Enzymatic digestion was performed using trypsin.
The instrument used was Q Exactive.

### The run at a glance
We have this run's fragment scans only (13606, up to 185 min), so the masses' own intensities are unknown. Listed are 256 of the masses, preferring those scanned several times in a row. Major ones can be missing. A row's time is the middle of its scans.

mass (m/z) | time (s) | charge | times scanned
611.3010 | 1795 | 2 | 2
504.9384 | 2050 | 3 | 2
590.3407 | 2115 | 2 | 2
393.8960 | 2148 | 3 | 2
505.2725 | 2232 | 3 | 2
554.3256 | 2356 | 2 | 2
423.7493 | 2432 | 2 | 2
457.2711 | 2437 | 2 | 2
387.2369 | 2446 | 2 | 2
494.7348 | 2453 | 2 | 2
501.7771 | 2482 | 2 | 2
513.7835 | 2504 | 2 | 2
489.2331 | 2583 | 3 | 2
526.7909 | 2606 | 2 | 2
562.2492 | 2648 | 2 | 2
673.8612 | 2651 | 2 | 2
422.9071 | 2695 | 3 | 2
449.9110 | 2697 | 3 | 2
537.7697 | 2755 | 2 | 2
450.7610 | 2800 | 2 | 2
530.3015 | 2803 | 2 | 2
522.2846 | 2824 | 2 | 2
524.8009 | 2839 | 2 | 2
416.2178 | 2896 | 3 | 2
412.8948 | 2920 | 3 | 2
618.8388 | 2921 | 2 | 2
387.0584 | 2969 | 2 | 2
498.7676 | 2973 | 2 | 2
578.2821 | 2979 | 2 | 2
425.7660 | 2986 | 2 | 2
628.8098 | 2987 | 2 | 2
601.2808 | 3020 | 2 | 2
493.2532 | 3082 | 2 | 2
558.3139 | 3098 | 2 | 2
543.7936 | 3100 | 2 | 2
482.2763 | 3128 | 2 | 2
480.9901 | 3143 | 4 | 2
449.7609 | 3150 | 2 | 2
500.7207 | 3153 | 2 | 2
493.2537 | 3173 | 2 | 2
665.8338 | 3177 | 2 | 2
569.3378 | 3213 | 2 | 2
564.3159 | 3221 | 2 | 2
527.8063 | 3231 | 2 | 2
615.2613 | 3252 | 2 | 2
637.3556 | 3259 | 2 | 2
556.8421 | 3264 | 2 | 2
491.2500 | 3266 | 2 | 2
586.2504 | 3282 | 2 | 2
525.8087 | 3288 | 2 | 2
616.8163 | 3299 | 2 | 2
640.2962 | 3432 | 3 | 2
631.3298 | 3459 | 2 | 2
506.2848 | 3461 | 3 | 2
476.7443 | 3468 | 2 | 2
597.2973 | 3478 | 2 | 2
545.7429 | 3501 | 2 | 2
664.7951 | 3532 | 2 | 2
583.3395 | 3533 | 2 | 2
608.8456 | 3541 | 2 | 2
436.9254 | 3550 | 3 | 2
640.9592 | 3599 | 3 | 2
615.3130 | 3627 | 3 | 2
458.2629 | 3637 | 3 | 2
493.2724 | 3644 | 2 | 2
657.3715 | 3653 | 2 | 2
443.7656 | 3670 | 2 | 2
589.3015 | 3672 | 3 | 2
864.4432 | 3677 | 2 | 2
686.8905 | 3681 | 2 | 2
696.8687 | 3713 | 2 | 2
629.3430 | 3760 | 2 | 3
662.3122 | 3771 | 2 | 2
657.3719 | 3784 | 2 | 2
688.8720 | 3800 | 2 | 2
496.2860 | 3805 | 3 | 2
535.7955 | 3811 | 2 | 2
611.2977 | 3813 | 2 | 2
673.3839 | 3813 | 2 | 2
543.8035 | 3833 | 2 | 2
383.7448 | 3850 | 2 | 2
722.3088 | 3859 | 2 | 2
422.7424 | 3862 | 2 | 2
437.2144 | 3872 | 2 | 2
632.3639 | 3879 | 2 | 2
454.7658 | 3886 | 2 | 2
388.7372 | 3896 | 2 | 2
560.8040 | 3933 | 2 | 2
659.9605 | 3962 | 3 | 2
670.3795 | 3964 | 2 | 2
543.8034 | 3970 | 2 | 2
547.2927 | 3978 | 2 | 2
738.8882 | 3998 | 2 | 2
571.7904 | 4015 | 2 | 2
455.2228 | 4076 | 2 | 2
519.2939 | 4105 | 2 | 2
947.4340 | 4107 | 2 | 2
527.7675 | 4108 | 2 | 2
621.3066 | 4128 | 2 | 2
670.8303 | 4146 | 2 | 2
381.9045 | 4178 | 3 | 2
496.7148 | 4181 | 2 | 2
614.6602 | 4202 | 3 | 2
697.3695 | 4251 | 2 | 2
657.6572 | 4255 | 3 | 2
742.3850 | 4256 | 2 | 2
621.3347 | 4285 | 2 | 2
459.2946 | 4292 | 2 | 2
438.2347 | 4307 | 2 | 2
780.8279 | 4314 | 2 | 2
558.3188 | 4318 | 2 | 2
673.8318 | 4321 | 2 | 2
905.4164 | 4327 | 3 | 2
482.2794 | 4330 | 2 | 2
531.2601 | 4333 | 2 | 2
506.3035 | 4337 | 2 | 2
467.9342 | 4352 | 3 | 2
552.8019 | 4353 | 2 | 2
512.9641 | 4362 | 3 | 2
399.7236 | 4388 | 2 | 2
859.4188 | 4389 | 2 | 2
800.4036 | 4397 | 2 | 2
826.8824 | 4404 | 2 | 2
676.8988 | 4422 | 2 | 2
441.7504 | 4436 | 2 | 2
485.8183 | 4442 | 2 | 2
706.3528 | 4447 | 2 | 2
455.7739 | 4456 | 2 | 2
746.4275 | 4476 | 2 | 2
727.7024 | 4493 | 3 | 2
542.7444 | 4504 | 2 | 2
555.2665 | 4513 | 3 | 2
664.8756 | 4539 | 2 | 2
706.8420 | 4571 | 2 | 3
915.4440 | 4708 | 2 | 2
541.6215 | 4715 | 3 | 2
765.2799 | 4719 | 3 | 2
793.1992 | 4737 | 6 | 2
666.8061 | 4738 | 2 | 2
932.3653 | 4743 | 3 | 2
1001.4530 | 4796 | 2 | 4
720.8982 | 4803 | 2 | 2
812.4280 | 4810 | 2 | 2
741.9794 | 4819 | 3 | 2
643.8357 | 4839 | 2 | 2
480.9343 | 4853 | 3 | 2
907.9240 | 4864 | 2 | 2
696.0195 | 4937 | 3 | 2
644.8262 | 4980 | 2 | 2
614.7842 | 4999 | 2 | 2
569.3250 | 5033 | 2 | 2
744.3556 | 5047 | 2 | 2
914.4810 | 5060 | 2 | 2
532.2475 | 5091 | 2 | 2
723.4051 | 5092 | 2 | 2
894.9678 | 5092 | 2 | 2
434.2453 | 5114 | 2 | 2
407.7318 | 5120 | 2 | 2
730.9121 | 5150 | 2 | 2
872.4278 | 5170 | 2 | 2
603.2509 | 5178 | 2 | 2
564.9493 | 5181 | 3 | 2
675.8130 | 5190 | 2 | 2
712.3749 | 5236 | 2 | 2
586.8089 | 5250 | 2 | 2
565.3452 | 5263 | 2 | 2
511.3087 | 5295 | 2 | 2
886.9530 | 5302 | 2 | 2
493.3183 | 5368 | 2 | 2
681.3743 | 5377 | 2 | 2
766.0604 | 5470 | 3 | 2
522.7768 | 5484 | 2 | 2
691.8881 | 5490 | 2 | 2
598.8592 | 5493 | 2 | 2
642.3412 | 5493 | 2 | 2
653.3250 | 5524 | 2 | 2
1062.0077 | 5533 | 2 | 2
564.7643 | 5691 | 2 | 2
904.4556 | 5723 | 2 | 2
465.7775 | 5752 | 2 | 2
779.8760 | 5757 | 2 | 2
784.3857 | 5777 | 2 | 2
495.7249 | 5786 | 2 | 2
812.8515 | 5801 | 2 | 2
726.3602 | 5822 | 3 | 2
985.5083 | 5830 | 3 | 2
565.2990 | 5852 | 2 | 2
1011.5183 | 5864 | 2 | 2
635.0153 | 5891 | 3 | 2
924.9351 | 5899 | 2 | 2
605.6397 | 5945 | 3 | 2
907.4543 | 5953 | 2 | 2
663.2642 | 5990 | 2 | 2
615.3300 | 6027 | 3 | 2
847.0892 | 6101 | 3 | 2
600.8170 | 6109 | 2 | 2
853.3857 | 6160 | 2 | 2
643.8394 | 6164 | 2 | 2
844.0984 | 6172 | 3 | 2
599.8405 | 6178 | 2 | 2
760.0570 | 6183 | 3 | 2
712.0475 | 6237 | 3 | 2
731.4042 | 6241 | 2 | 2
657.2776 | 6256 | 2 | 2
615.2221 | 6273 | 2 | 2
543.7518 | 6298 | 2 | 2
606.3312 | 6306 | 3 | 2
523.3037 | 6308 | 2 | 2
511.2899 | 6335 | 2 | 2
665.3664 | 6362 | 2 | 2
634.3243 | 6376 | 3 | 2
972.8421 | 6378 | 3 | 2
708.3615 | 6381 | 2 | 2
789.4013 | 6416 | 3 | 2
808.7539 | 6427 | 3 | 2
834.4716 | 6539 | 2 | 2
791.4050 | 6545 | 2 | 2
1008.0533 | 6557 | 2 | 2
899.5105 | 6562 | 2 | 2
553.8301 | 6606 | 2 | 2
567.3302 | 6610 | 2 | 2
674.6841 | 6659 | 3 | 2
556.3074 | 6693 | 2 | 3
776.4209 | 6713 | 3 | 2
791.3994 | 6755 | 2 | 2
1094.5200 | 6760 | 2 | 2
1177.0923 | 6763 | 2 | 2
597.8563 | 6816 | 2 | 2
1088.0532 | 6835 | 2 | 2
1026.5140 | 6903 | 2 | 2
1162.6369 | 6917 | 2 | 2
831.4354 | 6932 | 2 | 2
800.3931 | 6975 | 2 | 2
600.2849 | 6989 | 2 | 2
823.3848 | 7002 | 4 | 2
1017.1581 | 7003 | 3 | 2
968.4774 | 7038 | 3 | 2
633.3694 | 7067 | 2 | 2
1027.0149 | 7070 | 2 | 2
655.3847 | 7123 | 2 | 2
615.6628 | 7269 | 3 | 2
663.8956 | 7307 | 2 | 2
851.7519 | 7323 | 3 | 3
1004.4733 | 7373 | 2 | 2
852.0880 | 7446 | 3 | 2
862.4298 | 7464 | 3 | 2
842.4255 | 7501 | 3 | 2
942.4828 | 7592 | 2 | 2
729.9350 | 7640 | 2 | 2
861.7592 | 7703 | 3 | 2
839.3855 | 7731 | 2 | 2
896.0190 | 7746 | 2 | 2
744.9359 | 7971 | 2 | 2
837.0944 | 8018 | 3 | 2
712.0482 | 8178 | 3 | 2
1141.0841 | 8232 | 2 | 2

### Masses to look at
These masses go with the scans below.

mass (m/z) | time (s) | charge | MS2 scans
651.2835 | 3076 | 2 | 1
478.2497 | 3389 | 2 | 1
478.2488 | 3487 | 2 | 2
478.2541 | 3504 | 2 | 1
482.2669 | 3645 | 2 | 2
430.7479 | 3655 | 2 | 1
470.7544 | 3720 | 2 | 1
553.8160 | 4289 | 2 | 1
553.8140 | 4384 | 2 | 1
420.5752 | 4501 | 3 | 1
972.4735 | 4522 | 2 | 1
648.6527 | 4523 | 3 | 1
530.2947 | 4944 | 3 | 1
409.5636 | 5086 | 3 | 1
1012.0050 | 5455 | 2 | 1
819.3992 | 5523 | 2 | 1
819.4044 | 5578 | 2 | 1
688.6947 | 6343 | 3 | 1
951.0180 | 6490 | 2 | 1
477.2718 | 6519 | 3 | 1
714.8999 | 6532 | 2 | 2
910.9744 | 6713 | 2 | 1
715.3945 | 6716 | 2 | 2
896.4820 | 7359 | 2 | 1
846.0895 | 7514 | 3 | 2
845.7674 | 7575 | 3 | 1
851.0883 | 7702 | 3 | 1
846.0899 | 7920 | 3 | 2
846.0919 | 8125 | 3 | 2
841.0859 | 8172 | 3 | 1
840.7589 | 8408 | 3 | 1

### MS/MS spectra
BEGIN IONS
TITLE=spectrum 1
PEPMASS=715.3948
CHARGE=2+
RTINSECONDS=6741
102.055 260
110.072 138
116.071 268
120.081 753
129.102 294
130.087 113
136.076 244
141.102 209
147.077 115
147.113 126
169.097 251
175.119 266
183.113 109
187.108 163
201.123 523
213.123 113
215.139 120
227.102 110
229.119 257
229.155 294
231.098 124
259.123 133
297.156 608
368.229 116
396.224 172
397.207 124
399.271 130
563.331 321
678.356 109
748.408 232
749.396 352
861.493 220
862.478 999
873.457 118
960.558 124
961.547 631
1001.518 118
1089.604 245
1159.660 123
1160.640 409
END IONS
Peptide call: ATPAQVLAN(deam)AFGLR
Confidence: 99%
Interpreted peaks: 120.081 is immonium F | 141.102 is PA-CO internal | 169.097 is PA internal | 175.119 is y(1) | 297.156 is PAQ internal | 396.224 is PAQV internal | 563.331 is y(5) | 678.356 is y(6) | 749.396 is y(7) | 862.478 is y(8) | 961.547 is y(9) | 1089.604 is y(10) | 1160.640 is y(11)

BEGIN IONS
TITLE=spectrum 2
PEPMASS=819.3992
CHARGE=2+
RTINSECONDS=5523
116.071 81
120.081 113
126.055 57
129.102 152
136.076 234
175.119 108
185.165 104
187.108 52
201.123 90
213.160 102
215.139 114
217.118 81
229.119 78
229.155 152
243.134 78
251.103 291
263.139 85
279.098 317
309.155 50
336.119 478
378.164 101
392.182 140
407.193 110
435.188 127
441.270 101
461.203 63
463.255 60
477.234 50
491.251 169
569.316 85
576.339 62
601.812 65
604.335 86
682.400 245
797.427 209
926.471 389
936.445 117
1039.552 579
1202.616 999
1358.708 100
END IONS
Peptide call: DYGVYLEDLGHSLR with an M+1 precursor
Confidence: 99%
Interpreted peaks: 136.076 is immonium Y | 175.119 is y(1) | 201.123 is SL internal | 215.139 is LE-CO internal | 229.119 is DL internal | 243.134 is LE internal | 251.103 is a(2) | 263.139 is VY internal | 279.098 is b(2) | 336.119 is b(3) | 407.193 is a(4) | 435.188 is b(4) | 569.316 is y(5) | 601.812 is y(10)^2 | 682.400 is y(6) | 797.427 is y(7) | 926.471 is y(8) | 1039.552 is y(9) | 1202.616 is y(10) | 1358.708 is y(12)

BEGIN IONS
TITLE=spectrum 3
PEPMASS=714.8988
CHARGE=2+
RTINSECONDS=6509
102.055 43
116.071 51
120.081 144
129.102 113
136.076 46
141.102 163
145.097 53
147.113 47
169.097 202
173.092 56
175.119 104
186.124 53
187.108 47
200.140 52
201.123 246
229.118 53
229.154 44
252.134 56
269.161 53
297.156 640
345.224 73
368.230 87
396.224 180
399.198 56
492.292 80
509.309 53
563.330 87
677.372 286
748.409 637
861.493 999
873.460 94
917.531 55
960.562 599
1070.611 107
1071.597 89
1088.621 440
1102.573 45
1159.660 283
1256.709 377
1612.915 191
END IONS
Relative to scan 1, this peptide measures about 0.99 Da lighter. Recurring here: scan 1's y(1) and y(5). Shifted by that mass: scan 1's y(6) to 677.372, y(7) to 748.409, y(8) to 861.493, y(9) to 960.562, y(10) to 1088.621.
Peptide call: ATPAQVLANAFGLR
Confidence: 99%
Interpreted peaks: 120.081 is immonium F | 141.102 is PA-CO internal | 145.097 is a(2) | 169.097 is PA internal | 173.092 is b(2) | 175.119 is y(1) | 252.134 is b(3)-H2O | 297.156 is PAQ internal | 345.224 is y(3) | 396.224 is PAQV internal | 492.292 is y(4) | 509.309 is PAQVL internal | 563.330 is y(5) | 677.372 is y(6) | 748.409 is y(7) | 861.493 is y(8) | 960.562 is y(9) | 1071.597 is y(10)-NH3 | 1088.621 is y(10) | 1159.660 is y(11) | 1256.709 is y(12)

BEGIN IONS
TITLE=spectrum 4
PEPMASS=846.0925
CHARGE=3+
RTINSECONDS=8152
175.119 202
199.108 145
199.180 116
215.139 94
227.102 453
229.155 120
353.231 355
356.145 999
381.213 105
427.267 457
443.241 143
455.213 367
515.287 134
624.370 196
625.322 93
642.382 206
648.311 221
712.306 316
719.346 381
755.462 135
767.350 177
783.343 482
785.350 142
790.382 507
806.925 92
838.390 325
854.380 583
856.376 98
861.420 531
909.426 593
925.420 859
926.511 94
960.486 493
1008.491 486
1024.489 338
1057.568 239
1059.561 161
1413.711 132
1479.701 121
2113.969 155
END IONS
Peptide call: LLGASSLINGMPEEVVAAAFNM(ox)ER with an M+1 precursor
Confidence: 90%
Interpreted peaks: 175.119 is y(1) | 199.180 is a(2) | 356.145 is PEE internal | 455.213 is PEEV internal | 624.370 is b(7)-H2O | 625.322 is PEEVVA internal | 642.382 is b(7) | 648.311 is y(5)-CH4SO | 712.306 is y(5) | 719.346 is y(6)-CH4SO | 755.462 is b(8) | 783.343 is y(6) | 790.382 is y(7)-CH4SO | 854.380 is y(7) | 861.420 is y(8)-CH4SO | 925.420 is y(8) | 960.486 is y(9)-CH4SO | 1024.489 is y(9) | 1057.568 is b(11) | 1059.561 is y(10)-CH4SO

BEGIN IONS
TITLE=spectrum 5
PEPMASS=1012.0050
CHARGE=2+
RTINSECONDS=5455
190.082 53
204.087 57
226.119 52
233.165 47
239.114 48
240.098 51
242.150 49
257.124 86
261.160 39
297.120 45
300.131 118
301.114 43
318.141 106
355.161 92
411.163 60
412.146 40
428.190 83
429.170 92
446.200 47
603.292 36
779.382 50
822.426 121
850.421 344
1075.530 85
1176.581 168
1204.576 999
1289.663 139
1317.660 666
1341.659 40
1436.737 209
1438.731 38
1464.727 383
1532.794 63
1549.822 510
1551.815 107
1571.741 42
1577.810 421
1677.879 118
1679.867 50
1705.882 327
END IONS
Peptide call: RPFYTNAPQEIFIQQGN
Confidence: 99%
Interpreted peaks: 190.082 is y(2) | 226.119 is PQ internal | 233.165 is IF-CO internal | 242.150 is IQ internal | 257.124 is QQ internal | 261.160 is IF internal | 300.131 is y(3)-H2O | 301.114 is y(3)-NH3 | 318.141 is y(3) | 355.161 is PQE internal | 428.190 is y(4)-H2O | 429.170 is y(4)-NH3 | 446.200 is y(4) | 779.382 is b(6) | 822.426 is a(7) | 850.421 is b(7) | 1075.530 is b(9) | 1176.581 is a(10) | 1204.576 is b(10) | 1289.663 is a(11) | 1317.660 is b(11) | 1436.737 is a(12) | 1464.727 is b(12) | 1549.822 is a(13) | 1577.810 is b(13) | 1677.879 is a(14) | 1705.882 is b(14)

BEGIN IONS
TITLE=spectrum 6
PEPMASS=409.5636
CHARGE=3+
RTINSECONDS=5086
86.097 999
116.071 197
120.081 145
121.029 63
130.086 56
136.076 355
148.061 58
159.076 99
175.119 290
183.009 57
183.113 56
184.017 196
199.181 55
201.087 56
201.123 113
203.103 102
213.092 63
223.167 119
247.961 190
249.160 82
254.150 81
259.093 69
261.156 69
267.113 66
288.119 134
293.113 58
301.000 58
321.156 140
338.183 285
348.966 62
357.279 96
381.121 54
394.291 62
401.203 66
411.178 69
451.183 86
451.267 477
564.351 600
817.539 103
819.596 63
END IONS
Peptide call: LSAEYVLLYR
Confidence: 99%
Interpreted peaks: 86.097 is immonium L/I | 136.076 is immonium Y | 159.076 is SA internal | 175.119 is y(1) | 183.113 is b(2)-H2O | 201.087 is AE internal | 201.123 is b(2) | 254.150 is b(3)-H2O | 288.119 is SAE internal | 293.113 is EY internal | 321.156 is y(2)-NH3 | 338.183 is y(2) | 401.203 is b(4) | 451.183 is SAEY internal | 451.267 is y(3) | 564.351 is y(4)

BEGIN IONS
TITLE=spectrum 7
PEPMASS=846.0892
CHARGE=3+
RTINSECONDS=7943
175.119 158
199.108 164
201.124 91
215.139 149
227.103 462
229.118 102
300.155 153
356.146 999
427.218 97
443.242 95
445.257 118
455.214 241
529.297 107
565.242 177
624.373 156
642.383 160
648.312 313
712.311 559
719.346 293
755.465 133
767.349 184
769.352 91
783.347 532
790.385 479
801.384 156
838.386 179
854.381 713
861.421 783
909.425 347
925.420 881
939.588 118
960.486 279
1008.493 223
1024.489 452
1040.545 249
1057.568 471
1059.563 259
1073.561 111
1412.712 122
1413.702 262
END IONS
Peptide call: LLGASSLINGMPEEVVAAAFNM(ox)ER with an M+1 precursor
Confidence: 90%
Alternative assignments: LLGASSLIN(deam)GMPEEVVAAAFNM(ox)ER 10%
Interpreted peaks under the best match: 175.119 is y(1) | 199.108 is PE-CO internal | 201.124 is SL internal | 227.103 is PE internal | 229.118 is EV internal | 356.146 is PEE internal | 455.214 is PEEV internal | 529.297 is b(6) | 565.242 is y(4) | 624.373 is b(7)-H2O | 642.383 is b(7) | 648.312 is y(5)-CH4SO | 712.311 is y(5) | 719.346 is y(6)-CH4SO | 755.465 is b(8) | 783.347 is y(6) | 790.385 is y(7)-CH4SO | 854.381 is y(7) | 861.421 is y(8)-CH4SO | 925.420 is y(8) | 960.486 is y(9)-CH4SO | 1024.489 is y(9) | 1040.545 is b(11)-NH3 | 1057.568 is b(11) | 1059.563 is y(10)-CH4SO | 1412.712 is b(14)

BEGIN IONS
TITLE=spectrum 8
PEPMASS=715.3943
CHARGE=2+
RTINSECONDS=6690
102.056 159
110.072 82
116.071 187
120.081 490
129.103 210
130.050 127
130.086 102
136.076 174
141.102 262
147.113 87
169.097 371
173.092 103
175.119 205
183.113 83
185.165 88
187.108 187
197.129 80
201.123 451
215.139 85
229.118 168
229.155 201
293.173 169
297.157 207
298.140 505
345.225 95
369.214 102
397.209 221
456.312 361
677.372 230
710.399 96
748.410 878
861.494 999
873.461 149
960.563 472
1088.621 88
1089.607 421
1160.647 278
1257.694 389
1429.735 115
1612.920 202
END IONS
The same precursor as scan 1. A modification may sit on another residue here, which would move the fragments between the two sites. Shared peaks include scan 1's y(1), y(10) and y(11).
Peptide call: ATPAQ(deam)VLANAFGLR
Confidence: 98%
Interpreted peaks: 120.081 is immonium F | 141.102 is PA-CO internal | 169.097 is PA internal | 173.092 is b(2) | 175.119 is y(1) | 201.123 is Q(deam)V-CO internal | 229.118 is Q(deam)V internal | 298.140 is PAQ(deam) internal | 345.225 is y(3) | 397.209 is PAQ(deam)V internal | 677.372 is y(6) | 748.410 is y(7) | 861.494 is y(8) | 960.563 is y(9) | 1089.607 is y(10) | 1160.647 is y(11) | 1257.694 is y(12)

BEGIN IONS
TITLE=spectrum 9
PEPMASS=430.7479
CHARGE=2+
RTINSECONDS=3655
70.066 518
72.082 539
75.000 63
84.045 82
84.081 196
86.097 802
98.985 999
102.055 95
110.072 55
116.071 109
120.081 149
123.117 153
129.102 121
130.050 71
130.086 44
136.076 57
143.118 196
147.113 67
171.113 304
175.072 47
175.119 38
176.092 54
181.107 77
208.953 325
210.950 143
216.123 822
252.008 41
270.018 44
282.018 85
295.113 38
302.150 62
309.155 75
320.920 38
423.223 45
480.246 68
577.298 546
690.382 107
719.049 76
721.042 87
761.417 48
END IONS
Peptide call: VALPGFEK
Confidence: 99%
Interpreted peaks: 70.066 is immonium P | 72.082 is immonium V | 84.045 is immonium E-H2O | 84.081 is immonium K-NH3 | 86.097 is immonium L/I | 102.055 is immonium E | 120.081 is immonium F | 129.102 is y(1)-H2O | 130.086 is y(1)-NH3 | 143.118 is a(2) | 147.113 is y(1) | 171.113 is b(2) | 302.150 is PGF internal | 423.223 is y(3) | 480.246 is y(4) | 577.298 is y(5) | 690.382 is y(6) | 761.417 is y(7)

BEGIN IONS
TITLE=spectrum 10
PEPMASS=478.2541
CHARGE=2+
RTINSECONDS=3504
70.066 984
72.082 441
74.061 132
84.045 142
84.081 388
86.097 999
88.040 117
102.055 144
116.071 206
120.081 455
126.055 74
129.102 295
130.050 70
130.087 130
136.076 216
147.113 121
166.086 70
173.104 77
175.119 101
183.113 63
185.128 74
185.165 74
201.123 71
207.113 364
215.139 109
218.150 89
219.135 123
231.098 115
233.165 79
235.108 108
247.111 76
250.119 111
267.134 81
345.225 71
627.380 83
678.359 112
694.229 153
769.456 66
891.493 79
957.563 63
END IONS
Peptide call: unassigned

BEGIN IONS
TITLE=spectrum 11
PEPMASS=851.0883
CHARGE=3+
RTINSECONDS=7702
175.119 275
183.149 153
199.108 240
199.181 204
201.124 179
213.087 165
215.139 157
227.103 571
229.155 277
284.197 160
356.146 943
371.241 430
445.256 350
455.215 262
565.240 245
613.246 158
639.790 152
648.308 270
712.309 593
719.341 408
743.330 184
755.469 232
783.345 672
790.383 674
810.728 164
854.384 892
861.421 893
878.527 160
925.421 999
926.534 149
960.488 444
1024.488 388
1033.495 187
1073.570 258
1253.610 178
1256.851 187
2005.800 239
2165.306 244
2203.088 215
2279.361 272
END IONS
Peptide call: LLGASSLINGM(ox)PEEVVAAAFNM(ox)ER
Confidence: 90%
Interpreted peaks: 175.119 is y(1) | 199.181 is a(2) | 284.197 is b(3) | 356.146 is PEE internal | 455.215 is PEEV internal | 565.240 is y(4) | 648.308 is y(5)-CH4SO | 712.309 is y(5) | 755.469 is b(8) | 783.345 is y(6) | 790.383 is y(7)-CH4SO | 854.384 is y(7) | 861.421 is y(8)-CH4SO | 925.421 is y(8) | 926.534 is b(10) | 960.488 is y(9)-CH4SO | 1024.488 is y(9) | 1073.570 is b(11)

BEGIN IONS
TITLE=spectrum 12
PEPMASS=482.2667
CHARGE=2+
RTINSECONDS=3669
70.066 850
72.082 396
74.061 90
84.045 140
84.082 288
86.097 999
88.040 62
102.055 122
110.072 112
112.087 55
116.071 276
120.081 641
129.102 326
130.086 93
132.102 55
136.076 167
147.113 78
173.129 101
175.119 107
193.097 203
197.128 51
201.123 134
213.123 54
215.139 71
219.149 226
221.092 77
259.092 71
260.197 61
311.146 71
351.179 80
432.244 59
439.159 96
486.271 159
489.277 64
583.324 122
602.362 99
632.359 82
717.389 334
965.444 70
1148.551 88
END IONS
Peptide call: FVDIINSR
Confidence: 80%
Alternative assignments: none of these 20%
Interpreted peaks: 72.082 is immonium V | 86.097 is immonium L/I | 88.040 is immonium D | 112.087 is immonium R-NH3 | 120.081 is immonium F | 175.119 is y(1) | 219.149 is a(2) | 489.277 is y(4) | 602.362 is y(5) | 717.389 is y(6)

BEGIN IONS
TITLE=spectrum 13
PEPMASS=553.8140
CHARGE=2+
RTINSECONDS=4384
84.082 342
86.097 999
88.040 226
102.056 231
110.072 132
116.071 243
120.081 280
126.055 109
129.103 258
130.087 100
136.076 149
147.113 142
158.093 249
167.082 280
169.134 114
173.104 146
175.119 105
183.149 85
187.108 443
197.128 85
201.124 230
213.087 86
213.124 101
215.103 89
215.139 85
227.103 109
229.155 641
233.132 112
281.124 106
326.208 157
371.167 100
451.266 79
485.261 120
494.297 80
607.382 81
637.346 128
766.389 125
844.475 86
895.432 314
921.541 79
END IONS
Peptide call: NANSILYALK
Confidence: 85%
Alternative assignments: none of these 15%
Interpreted peaks: 84.082 is immonium K-NH3 | 86.097 is immonium L/I | 129.103 is y(1)-H2O | 130.087 is y(1)-NH3 | 136.076 is immonium Y | 147.113 is y(1) | 158.093 is a(2) | 494.297 is y(4) | 607.382 is y(5) | 921.541 is y(8)

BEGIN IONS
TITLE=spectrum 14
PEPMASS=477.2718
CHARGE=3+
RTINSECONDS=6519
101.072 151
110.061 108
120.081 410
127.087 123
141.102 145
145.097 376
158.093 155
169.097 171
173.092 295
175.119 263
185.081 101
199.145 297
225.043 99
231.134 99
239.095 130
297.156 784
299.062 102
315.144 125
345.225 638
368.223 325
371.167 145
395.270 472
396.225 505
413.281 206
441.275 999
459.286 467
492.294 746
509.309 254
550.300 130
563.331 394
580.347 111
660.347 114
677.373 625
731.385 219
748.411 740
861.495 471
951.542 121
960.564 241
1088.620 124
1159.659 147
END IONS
Peptide call: ATPAQVLANAFGLR with an M+1 precursor
Confidence: 99%
Interpreted peaks: 101.072 is immonium Q | 120.081 is immonium F | 141.102 is PA-CO internal | 145.097 is a(2) | 158.093 is y(1)-NH3 | 169.097 is PA internal | 173.092 is b(2) | 175.119 is y(1) | 297.156 is PAQ internal | 345.225 is y(3) | 396.225 is PAQV internal | 492.294 is y(4) | 509.309 is PAQVL internal | 550.300 is b(6)-H2O | 563.331 is y(5) | 580.347 is PAQVLA internal | 660.347 is y(6)-NH3 | 677.373 is y(6) | 731.385 is y(7)-NH3 | 748.411 is y(7) | 861.495 is y(8) | 960.564 is y(9) | 1088.620 is y(10) | 1159.659 is y(11)

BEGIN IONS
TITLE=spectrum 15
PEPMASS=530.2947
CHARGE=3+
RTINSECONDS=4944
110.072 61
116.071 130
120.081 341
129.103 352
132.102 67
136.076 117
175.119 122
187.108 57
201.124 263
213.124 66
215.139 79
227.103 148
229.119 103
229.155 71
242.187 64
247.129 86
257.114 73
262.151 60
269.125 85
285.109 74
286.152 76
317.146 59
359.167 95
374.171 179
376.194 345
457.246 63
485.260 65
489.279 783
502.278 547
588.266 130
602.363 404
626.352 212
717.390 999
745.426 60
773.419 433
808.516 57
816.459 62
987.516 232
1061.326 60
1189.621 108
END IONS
Peptide call: ASLKPEFVDIINSR
Confidence: 99%
Interpreted peaks: 120.081 is immonium F | 175.119 is y(1) | 201.124 is SL internal | 227.103 is PE internal | 229.119 is DI internal | 242.187 is LK internal | 262.151 is y(2) | 359.167 is y(3)-NH3 | 374.171 is PEF internal | 376.194 is y(3) | 485.260 is b(9)-H2O^2 | 489.279 is y(4) | 588.266 is PEFVD internal | 602.363 is y(5) | 626.352 is b(6) | 717.390 is y(6) | 745.426 is a(7) | 773.419 is b(7) | 816.459 is y(7) | 987.516 is b(9) | 1189.621 is y(10)

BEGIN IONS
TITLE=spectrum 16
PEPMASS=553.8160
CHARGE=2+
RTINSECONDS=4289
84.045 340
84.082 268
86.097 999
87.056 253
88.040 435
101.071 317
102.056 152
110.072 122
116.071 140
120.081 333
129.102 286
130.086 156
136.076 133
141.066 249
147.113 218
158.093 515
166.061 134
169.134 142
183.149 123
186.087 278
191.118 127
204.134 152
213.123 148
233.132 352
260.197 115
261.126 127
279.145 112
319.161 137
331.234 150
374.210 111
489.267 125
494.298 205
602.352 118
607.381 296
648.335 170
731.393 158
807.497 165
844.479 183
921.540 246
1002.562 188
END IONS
The same precursor as scan 13, but 2 min earlier. Shared peaks include scan 13's y(1), y(4), y(5) and y(8).
Peptide call: NANSILYALK
Confidence: 99%
Interpreted peaks: 84.082 is immonium K-NH3 | 86.097 is immonium L/I | 87.056 is a(1) | 129.102 is y(1)-H2O | 130.086 is y(1)-NH3 | 136.076 is immonium Y | 147.113 is y(1) | 158.093 is a(2) | 186.087 is b(2) | 260.197 is y(2) | 331.234 is y(3) | 494.298 is y(4) | 607.381 is y(5) | 807.497 is y(7) | 921.540 is y(8)

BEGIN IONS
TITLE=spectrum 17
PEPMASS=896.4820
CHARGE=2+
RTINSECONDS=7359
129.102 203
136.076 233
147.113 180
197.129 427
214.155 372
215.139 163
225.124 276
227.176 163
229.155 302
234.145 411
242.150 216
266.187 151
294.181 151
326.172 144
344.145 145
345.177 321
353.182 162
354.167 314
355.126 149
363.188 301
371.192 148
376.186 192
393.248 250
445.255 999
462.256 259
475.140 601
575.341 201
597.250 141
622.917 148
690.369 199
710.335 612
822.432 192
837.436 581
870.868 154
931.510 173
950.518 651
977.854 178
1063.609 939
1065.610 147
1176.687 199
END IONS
Peptide call: QLEENLLLFDLVESK with an M+2 precursor
Confidence: 90%
Alternative assignments: QLEEN(deam)LLLFDLVESK with an M+1 precursor 10%
Interpreted peaks under the best match: 129.102 is y(1)-H2O | 147.113 is y(1) | 214.155 is a(2) | 225.124 is b(2)-NH3 | 227.176 is LL internal | 234.145 is y(2) | 242.150 is b(2) | 345.177 is y(3)-H2O | 353.182 is b(3)-H2O | 354.167 is b(3)-NH3 | 363.188 is y(3) | 371.192 is b(3) | 376.186 is LFD internal | 462.256 is y(4) | 575.341 is y(5) | 597.250 is b(5)-NH3 | 690.369 is y(6) | 710.335 is b(6)-NH3 | 822.432 is b(7)-H2O | 837.436 is y(7) | 950.518 is y(8) | 1063.609 is y(9) | 1176.687 is y(10)

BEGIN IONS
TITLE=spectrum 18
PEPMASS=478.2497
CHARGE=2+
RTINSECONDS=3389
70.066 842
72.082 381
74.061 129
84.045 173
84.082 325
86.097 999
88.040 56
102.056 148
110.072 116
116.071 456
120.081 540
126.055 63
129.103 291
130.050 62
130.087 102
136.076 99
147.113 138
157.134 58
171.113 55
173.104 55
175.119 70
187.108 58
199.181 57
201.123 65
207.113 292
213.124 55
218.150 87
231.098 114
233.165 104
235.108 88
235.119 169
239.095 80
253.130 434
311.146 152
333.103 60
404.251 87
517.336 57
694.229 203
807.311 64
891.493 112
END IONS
Peptide call: M(ox)GSFLSVAK
Confidence: 55%
Alternative assignments: SFGM(ox)LEKK 25%; none of these 20%
Interpreted peaks under the best match: 72.082 is immonium V | 84.082 is immonium K-NH3 | 86.097 is immonium L/I | 120.081 is immonium F | 129.103 is y(1)-H2O | 130.087 is y(1)-NH3 | 147.113 is y(1) | 201.123 is y(2)-NH3 | 218.150 is y(2) | 404.251 is y(4) | 517.336 is y(5)

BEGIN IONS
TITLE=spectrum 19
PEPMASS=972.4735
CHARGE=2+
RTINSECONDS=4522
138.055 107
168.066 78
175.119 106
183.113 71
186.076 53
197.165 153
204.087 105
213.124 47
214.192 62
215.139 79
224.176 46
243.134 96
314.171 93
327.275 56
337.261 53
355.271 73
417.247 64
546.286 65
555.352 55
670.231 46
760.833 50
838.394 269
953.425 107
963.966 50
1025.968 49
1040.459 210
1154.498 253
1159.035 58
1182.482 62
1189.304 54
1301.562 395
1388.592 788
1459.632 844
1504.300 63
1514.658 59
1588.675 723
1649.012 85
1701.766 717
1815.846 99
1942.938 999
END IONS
Peptide call: KILEASFNSDYEEIER with an M+1 precursor
Confidence: 99%
Interpreted peaks: 175.119 is y(1) | 214.192 is a(2) | 215.139 is LE-CO internal | 224.176 is b(2)-H2O | 243.134 is LE internal | 314.171 is LEA internal | 327.275 is a(3) | 337.261 is b(3)-H2O | 355.271 is b(3) | 417.247 is y(3) | 546.286 is y(4) | 555.352 is b(5) | 838.394 is y(6) | 953.425 is y(7) | 1040.459 is y(8) | 1154.498 is y(9) | 1301.562 is y(10) | 1388.592 is y(11) | 1459.632 is y(12) | 1588.675 is y(13) | 1701.766 is y(14) | 1942.938 is precursor

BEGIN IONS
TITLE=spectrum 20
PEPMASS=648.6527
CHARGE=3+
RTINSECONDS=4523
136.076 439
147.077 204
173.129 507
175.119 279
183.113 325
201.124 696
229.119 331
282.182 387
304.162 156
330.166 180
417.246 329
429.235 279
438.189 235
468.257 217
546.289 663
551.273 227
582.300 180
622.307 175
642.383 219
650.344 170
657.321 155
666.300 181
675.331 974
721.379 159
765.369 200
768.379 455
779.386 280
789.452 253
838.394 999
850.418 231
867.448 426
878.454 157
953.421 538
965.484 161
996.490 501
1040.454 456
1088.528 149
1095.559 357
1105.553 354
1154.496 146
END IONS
Peptide call: KILEASFNSDYEEIER with an M+1 precursor
Confidence: 99%
Interpreted peaks: 136.076 is immonium Y | 175.119 is y(1) | 304.162 is y(2) | 417.246 is y(3) | 546.289 is y(4) | 642.383 is b(6) | 657.321 is y(5)-H2O | 675.331 is y(5) | 789.452 is b(7) | 838.394 is y(6) | 953.421 is y(7) | 1040.454 is y(8) | 1088.528 is b(10)-NH3 | 1105.553 is b(10) | 1154.496 is y(9)

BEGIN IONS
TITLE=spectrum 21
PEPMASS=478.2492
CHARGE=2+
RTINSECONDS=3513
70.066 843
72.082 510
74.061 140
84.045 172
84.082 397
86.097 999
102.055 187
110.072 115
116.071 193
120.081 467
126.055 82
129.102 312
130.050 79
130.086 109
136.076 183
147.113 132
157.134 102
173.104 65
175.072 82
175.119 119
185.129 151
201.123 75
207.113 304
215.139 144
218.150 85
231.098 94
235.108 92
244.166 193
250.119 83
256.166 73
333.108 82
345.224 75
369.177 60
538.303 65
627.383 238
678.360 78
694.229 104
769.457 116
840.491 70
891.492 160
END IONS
Peptide call: M(ox)GSFLSVAK
Confidence: 35%
Alternative assignments: none of these 65%
Interpreted peaks: 72.082 is immonium V | 84.082 is immonium K-NH3 | 86.097 is immonium L/I | 120.081 is immonium F | 129.102 is y(1)-H2O | 130.086 is y(1)-NH3 | 147.113 is y(1) | 201.123 is y(2)-NH3 | 218.150 is y(2)

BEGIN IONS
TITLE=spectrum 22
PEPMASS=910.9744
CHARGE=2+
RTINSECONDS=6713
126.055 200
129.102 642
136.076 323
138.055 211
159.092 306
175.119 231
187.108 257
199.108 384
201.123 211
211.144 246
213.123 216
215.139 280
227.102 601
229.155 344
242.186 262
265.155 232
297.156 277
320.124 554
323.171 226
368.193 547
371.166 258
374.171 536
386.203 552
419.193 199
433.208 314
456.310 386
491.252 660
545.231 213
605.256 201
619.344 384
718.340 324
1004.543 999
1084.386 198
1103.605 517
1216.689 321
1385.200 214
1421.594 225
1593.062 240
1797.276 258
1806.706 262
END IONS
Peptide call: ADVDGFLVGGASLKPEFV
Confidence: 90%
Interpreted peaks: 265.155 is y(2) | 320.124 is DGF internal | 374.171 is PEF internal | 419.193 is VDGF internal | 433.208 is DGFL internal | 491.252 is y(4) | 605.256 is b(6) | 619.344 is y(5) | 718.340 is b(7) | 1004.543 is y(10) | 1103.605 is y(11) | 1216.689 is y(12)

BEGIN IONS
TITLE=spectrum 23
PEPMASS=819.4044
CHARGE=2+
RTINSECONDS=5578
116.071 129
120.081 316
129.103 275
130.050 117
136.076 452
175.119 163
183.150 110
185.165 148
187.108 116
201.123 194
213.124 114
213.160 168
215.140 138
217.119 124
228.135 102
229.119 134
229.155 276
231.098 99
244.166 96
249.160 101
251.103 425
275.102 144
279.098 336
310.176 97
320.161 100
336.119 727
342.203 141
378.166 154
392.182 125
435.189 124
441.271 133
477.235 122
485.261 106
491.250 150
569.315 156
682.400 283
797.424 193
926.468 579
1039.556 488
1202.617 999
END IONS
Peptide call: DYGVYLEDLGHSLR with an M+1 precursor
Confidence: 99%
Interpreted peaks: 136.076 is immonium Y | 175.119 is y(1) | 201.123 is SL internal | 229.119 is DL internal | 251.103 is a(2) | 279.098 is b(2) | 320.161 is YGV internal | 336.119 is b(3) | 435.189 is b(4) | 569.315 is y(5) | 682.400 is y(6) | 797.424 is y(7) | 926.468 is y(8) | 1039.556 is y(9) | 1202.617 is y(10)

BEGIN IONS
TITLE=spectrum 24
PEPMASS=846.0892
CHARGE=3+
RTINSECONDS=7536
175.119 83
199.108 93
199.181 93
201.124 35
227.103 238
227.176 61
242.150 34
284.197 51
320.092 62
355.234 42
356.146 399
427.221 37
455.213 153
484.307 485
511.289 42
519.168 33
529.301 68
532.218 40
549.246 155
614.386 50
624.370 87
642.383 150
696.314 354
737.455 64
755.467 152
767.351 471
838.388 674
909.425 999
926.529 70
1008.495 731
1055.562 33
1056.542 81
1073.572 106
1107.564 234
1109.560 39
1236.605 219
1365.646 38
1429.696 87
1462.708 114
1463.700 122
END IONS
Peptide call: LLGASSLINGM(ox)PEEVVAAAFNMER with an M+1 precursor
Confidence: 98%
Interpreted peaks: 175.119 is y(1) | 199.108 is PE-CO internal | 199.181 is a(2) | 201.124 is SL internal | 227.103 is PE internal | 227.176 is b(2) | 242.150 is LGA internal | 284.197 is b(3) | 355.234 is b(4) | 356.146 is PEE internal | 455.213 is y(8)^2 | 511.289 is b(6)-H2O | 529.301 is b(6) | 532.218 is y(4)-NH3 | 549.246 is y(4) | 614.386 is a(7) | 624.370 is b(7)-H2O | 642.383 is b(7) | 696.314 is y(5) | 737.455 is b(8)-H2O | 755.467 is b(8) | 767.351 is y(6) | 838.388 is y(7) | 909.425 is y(8) | 926.529 is b(10) | 1008.495 is y(9) | 1055.562 is b(11)-H2O | 1056.542 is b(11)-NH3 | 1073.572 is b(11) | 1107.564 is y(10) | 1236.605 is y(11) | 1365.646 is y(12) | 1462.708 is y(13) | 1463.700 is y(13) isotope

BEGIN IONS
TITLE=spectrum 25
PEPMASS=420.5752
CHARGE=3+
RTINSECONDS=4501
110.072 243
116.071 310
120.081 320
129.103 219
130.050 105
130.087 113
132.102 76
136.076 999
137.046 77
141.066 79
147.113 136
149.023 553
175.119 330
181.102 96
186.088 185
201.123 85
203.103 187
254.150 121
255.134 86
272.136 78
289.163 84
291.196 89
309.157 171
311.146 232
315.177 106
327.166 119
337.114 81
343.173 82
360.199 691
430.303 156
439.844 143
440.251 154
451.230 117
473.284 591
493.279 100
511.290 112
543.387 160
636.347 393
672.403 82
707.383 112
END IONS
Peptide call: LPAGTIAYLANR
Confidence: 99%
Interpreted peaks: 136.076 is immonium Y | 175.119 is y(1) | 186.088 is AN internal | 272.136 is y(2)-NH3 | 289.163 is y(2) | 327.166 is PAGT internal | 343.173 is y(3)-NH3 | 360.199 is y(3) | 440.251 is b(5) | 473.284 is y(4) | 511.290 is PAGTIA internal | 636.347 is y(5) | 707.383 is y(6)

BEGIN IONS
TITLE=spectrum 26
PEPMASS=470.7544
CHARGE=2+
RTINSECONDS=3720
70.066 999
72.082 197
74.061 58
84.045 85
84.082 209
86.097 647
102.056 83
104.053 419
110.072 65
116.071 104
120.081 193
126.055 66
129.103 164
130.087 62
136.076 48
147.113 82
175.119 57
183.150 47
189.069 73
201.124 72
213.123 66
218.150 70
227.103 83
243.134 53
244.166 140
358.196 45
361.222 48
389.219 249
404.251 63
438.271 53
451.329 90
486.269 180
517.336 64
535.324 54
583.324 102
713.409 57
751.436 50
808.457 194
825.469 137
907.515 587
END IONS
Peptide call: MGSFLSVAK with an M+1 precursor
Confidence: 95%
Interpreted peaks: 72.082 is immonium V | 84.082 is immonium K-NH3 | 86.097 is immonium L/I | 104.053 is immonium M | 120.081 is immonium F | 129.103 is y(1)-H2O | 130.087 is y(1)-NH3 | 147.113 is y(1) | 189.069 is b(2) | 201.124 is y(2)-NH3 | 218.150 is y(2) | 404.251 is y(4) | 517.336 is y(5) | 751.436 is y(7) | 808.457 is y(8)

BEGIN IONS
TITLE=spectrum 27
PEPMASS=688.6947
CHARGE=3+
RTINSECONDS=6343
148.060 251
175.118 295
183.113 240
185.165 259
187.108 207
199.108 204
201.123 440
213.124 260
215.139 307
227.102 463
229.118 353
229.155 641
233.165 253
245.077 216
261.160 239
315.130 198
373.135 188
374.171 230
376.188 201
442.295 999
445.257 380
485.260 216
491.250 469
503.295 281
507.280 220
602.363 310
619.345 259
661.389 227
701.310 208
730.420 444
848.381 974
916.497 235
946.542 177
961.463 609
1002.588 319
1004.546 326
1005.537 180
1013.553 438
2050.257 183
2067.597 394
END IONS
Against scan 22, the neutral mass is about 243.13 Da heavier. Shared peaks include that scan's y(4), y(5) and y(10). Shifted by that mass: that scan's b(6) to 848.381 (b(8) here), b(7) to 961.463 (b(9) here).
Peptide call: DKADVDGFLVGGASLKPEFV
Confidence: 90%
Interpreted peaks: 227.102 is b(2)-NH3 | 374.171 is PEF internal | 376.188 is y(3)-H2O | 491.250 is y(4) | 619.345 is y(5) | 701.310 is b(7) | 848.381 is b(8) | 961.463 is b(9) | 1004.546 is y(10)

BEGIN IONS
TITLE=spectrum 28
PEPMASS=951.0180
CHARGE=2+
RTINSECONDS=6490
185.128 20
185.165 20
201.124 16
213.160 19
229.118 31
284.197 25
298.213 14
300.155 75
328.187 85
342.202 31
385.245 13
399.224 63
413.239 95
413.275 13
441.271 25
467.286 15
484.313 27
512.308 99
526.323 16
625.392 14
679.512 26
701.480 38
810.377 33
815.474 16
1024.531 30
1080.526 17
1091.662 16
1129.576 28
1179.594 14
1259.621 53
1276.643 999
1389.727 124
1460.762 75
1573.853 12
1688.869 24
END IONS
Peptide call: VLDLAIPVNRPGQFQSF
Confidence: 99%
Interpreted peaks: 185.128 is LA internal | 185.165 is a(2) | 201.124 is LD-CO internal | 213.160 is b(2) | 229.118 is LD internal | 298.213 is LAI internal | 300.155 is DLA internal | 328.187 is b(3) | 342.202 is LDL internal | 413.239 is LDLA internal | 413.275 is a(4) | 441.271 is b(4) | 484.313 is a(5) | 512.308 is b(5) | 625.392 is b(6) | 810.377 is y(7) | 1080.526 is y(9) | 1091.662 is b(10) | 1179.594 is y(10) | 1259.621 is y(11)-NH3 | 1276.643 is y(11) | 1389.727 is y(12) | 1460.762 is y(13) | 1573.853 is y(14) | 1688.869 is y(15)

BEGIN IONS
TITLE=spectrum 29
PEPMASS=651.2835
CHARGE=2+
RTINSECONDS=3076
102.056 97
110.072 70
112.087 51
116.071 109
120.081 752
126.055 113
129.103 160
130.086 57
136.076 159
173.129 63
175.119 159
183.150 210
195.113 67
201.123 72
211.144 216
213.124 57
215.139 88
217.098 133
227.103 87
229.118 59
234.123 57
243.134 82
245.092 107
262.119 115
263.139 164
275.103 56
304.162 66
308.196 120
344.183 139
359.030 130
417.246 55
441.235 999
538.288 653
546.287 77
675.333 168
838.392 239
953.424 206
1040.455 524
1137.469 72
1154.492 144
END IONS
Peptide call: FNSDYEEIER
Confidence: 99%
Interpreted peaks: 102.056 is immonium E | 112.087 is immonium R-NH3 | 120.081 is immonium F | 136.076 is immonium Y | 175.119 is y(1) | 215.139 is EI-CO internal | 234.123 is a(2) | 243.134 is EI internal | 245.092 is b(2)-NH3 | 262.119 is b(2) | 304.162 is y(2) | 417.246 is y(3) | 546.287 is y(4) | 675.333 is y(5) | 838.392 is y(6) | 953.424 is y(7) | 1040.455 is y(8) | 1137.469 is y(9)-NH3 | 1154.492 is y(9)

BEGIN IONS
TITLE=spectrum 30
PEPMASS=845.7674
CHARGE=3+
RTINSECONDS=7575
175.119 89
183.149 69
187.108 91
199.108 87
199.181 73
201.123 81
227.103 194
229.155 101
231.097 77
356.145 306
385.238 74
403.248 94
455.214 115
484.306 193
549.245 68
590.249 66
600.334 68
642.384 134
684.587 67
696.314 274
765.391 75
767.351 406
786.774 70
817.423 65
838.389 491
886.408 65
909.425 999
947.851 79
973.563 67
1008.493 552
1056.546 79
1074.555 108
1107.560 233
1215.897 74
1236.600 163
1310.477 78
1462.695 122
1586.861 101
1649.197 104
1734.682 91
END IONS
Peptide call: LLGASSLINGM(ox)PEEVVAAAFNMER
Confidence: 90%
Interpreted peaks: 175.119 is y(1) | 199.108 is PE-CO internal | 199.181 is a(2) | 201.123 is SL internal | 227.103 is PE internal | 356.145 is PEE internal | 455.214 is y(8)^2 | 549.245 is y(4) | 642.384 is b(7) | 696.314 is y(5) | 767.351 is y(6) | 838.389 is y(7) | 909.425 is y(8) | 1008.493 is y(9) | 1056.546 is b(11)-NH3 | 1107.560 is y(10) | 1236.600 is y(11) | 1462.695 is y(13)

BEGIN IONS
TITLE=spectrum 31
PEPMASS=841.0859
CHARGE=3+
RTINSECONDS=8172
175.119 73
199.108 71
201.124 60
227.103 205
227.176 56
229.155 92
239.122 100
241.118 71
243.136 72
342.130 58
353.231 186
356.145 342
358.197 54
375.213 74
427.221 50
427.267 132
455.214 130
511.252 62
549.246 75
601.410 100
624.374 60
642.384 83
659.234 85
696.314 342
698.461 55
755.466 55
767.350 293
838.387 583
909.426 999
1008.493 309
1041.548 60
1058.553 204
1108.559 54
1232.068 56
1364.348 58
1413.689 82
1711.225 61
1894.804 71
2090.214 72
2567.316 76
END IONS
Peptide call: LLGASSLIN(deam)GMPEEVVAAAFNMER with an M+1 precursor
Confidence: 90%
Interpreted peaks: 175.119 is y(1) | 199.108 is PE-CO internal | 201.124 is SL internal | 227.103 is PE internal | 227.176 is b(2) | 356.145 is PEE internal | 455.214 is y(8)^2 | 549.246 is y(4) | 624.374 is b(7)-H2O | 642.384 is b(7) | 696.314 is y(5) | 755.466 is b(8) | 767.350 is y(6) | 838.387 is y(7) | 909.426 is y(8) | 1008.493 is y(9) | 1058.553 is b(11) | 1413.689 is b(14)

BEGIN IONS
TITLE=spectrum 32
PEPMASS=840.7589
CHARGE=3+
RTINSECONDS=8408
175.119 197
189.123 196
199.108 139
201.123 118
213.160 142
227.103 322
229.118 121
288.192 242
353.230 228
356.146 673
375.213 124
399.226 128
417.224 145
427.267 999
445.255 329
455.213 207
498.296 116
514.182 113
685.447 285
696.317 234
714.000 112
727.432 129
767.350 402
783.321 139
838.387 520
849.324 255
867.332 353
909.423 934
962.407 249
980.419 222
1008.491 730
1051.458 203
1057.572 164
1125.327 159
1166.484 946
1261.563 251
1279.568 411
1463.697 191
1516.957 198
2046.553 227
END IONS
Peptide call: LLGASSLINGMPEEVVAAAFNMER with an M+1 precursor
Confidence: 90%
Interpreted peaks: 175.119 is y(1) | 356.146 is PEE internal | 399.226 is EVVA internal | 455.213 is y(8)^2 | 696.317 is y(5) | 767.350 is y(6) | 838.387 is y(7) | 909.423 is y(8) | 1008.491 is y(9) | 1057.572 is b(11)

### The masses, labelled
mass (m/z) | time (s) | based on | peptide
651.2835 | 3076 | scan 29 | FNSDYEEIER
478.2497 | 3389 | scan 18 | M(ox)GSFLSVAK (uncertain)
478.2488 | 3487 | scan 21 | M(ox)GSFLSVAK (only a guess)
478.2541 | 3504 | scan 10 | no label
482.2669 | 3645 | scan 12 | FVDIINSR (uncertain)
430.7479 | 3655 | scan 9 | VALPGFEK
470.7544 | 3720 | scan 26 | MGSFLSVAK with an M+1 precursor
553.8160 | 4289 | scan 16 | NANSILYALK
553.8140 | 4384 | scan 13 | NANSILYALK
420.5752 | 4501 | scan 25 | LPAGTIAYLANR
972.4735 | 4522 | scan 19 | KILEASFNSDYEEIER with an M+1 precursor
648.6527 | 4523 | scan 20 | KILEASFNSDYEEIER with an M+1 precursor
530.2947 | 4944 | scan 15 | ASLKPEFVDIINSR
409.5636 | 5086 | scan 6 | LSAEYVLLYR
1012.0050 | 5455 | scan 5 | RPFYTNAPQEIFIQQGN
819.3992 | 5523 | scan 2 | DYGVYLEDLGHSLR with an M+1 precursor
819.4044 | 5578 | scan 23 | DYGVYLEDLGHSLR with an M+1 precursor
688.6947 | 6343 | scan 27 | DKADVDGFLVGGASLKPEFV
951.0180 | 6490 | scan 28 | VLDLAIPVNRPGQFQSF
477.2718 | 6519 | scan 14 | ATPAQVLANAFGLR with an M+1 precursor
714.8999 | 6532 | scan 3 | ATPAQVLANAFGLR
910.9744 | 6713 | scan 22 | ADVDGFLVGGASLKPEFV
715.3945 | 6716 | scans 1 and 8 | ATPAQVLAN(deam)AFGLR
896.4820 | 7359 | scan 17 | QLEENLLLFDLVESK with an M+2 precursor
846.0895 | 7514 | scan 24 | LLGASSLINGM(ox)PEEVVAAAFNMER with an M+1 precursor
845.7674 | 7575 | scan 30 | LLGASSLINGM(ox)PEEVVAAAFNMER
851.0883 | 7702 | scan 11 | LLGASSLINGM(ox)PEEVVAAAFNM(ox)ER
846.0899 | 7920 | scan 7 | LLGASSLINGMPEEVVAAAFNM(ox)ER with an M+1 precursor
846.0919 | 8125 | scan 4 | LLGASSLINGMPEEVVAAAFNM(ox)ER with an M+1 precursor
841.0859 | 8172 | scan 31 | LLGASSLIN(deam)GMPEEVVAAAFNMER with an M+1 precursor
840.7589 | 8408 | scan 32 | LLGASSLINGMPEEVVAAAFNMER with an M+1 precursor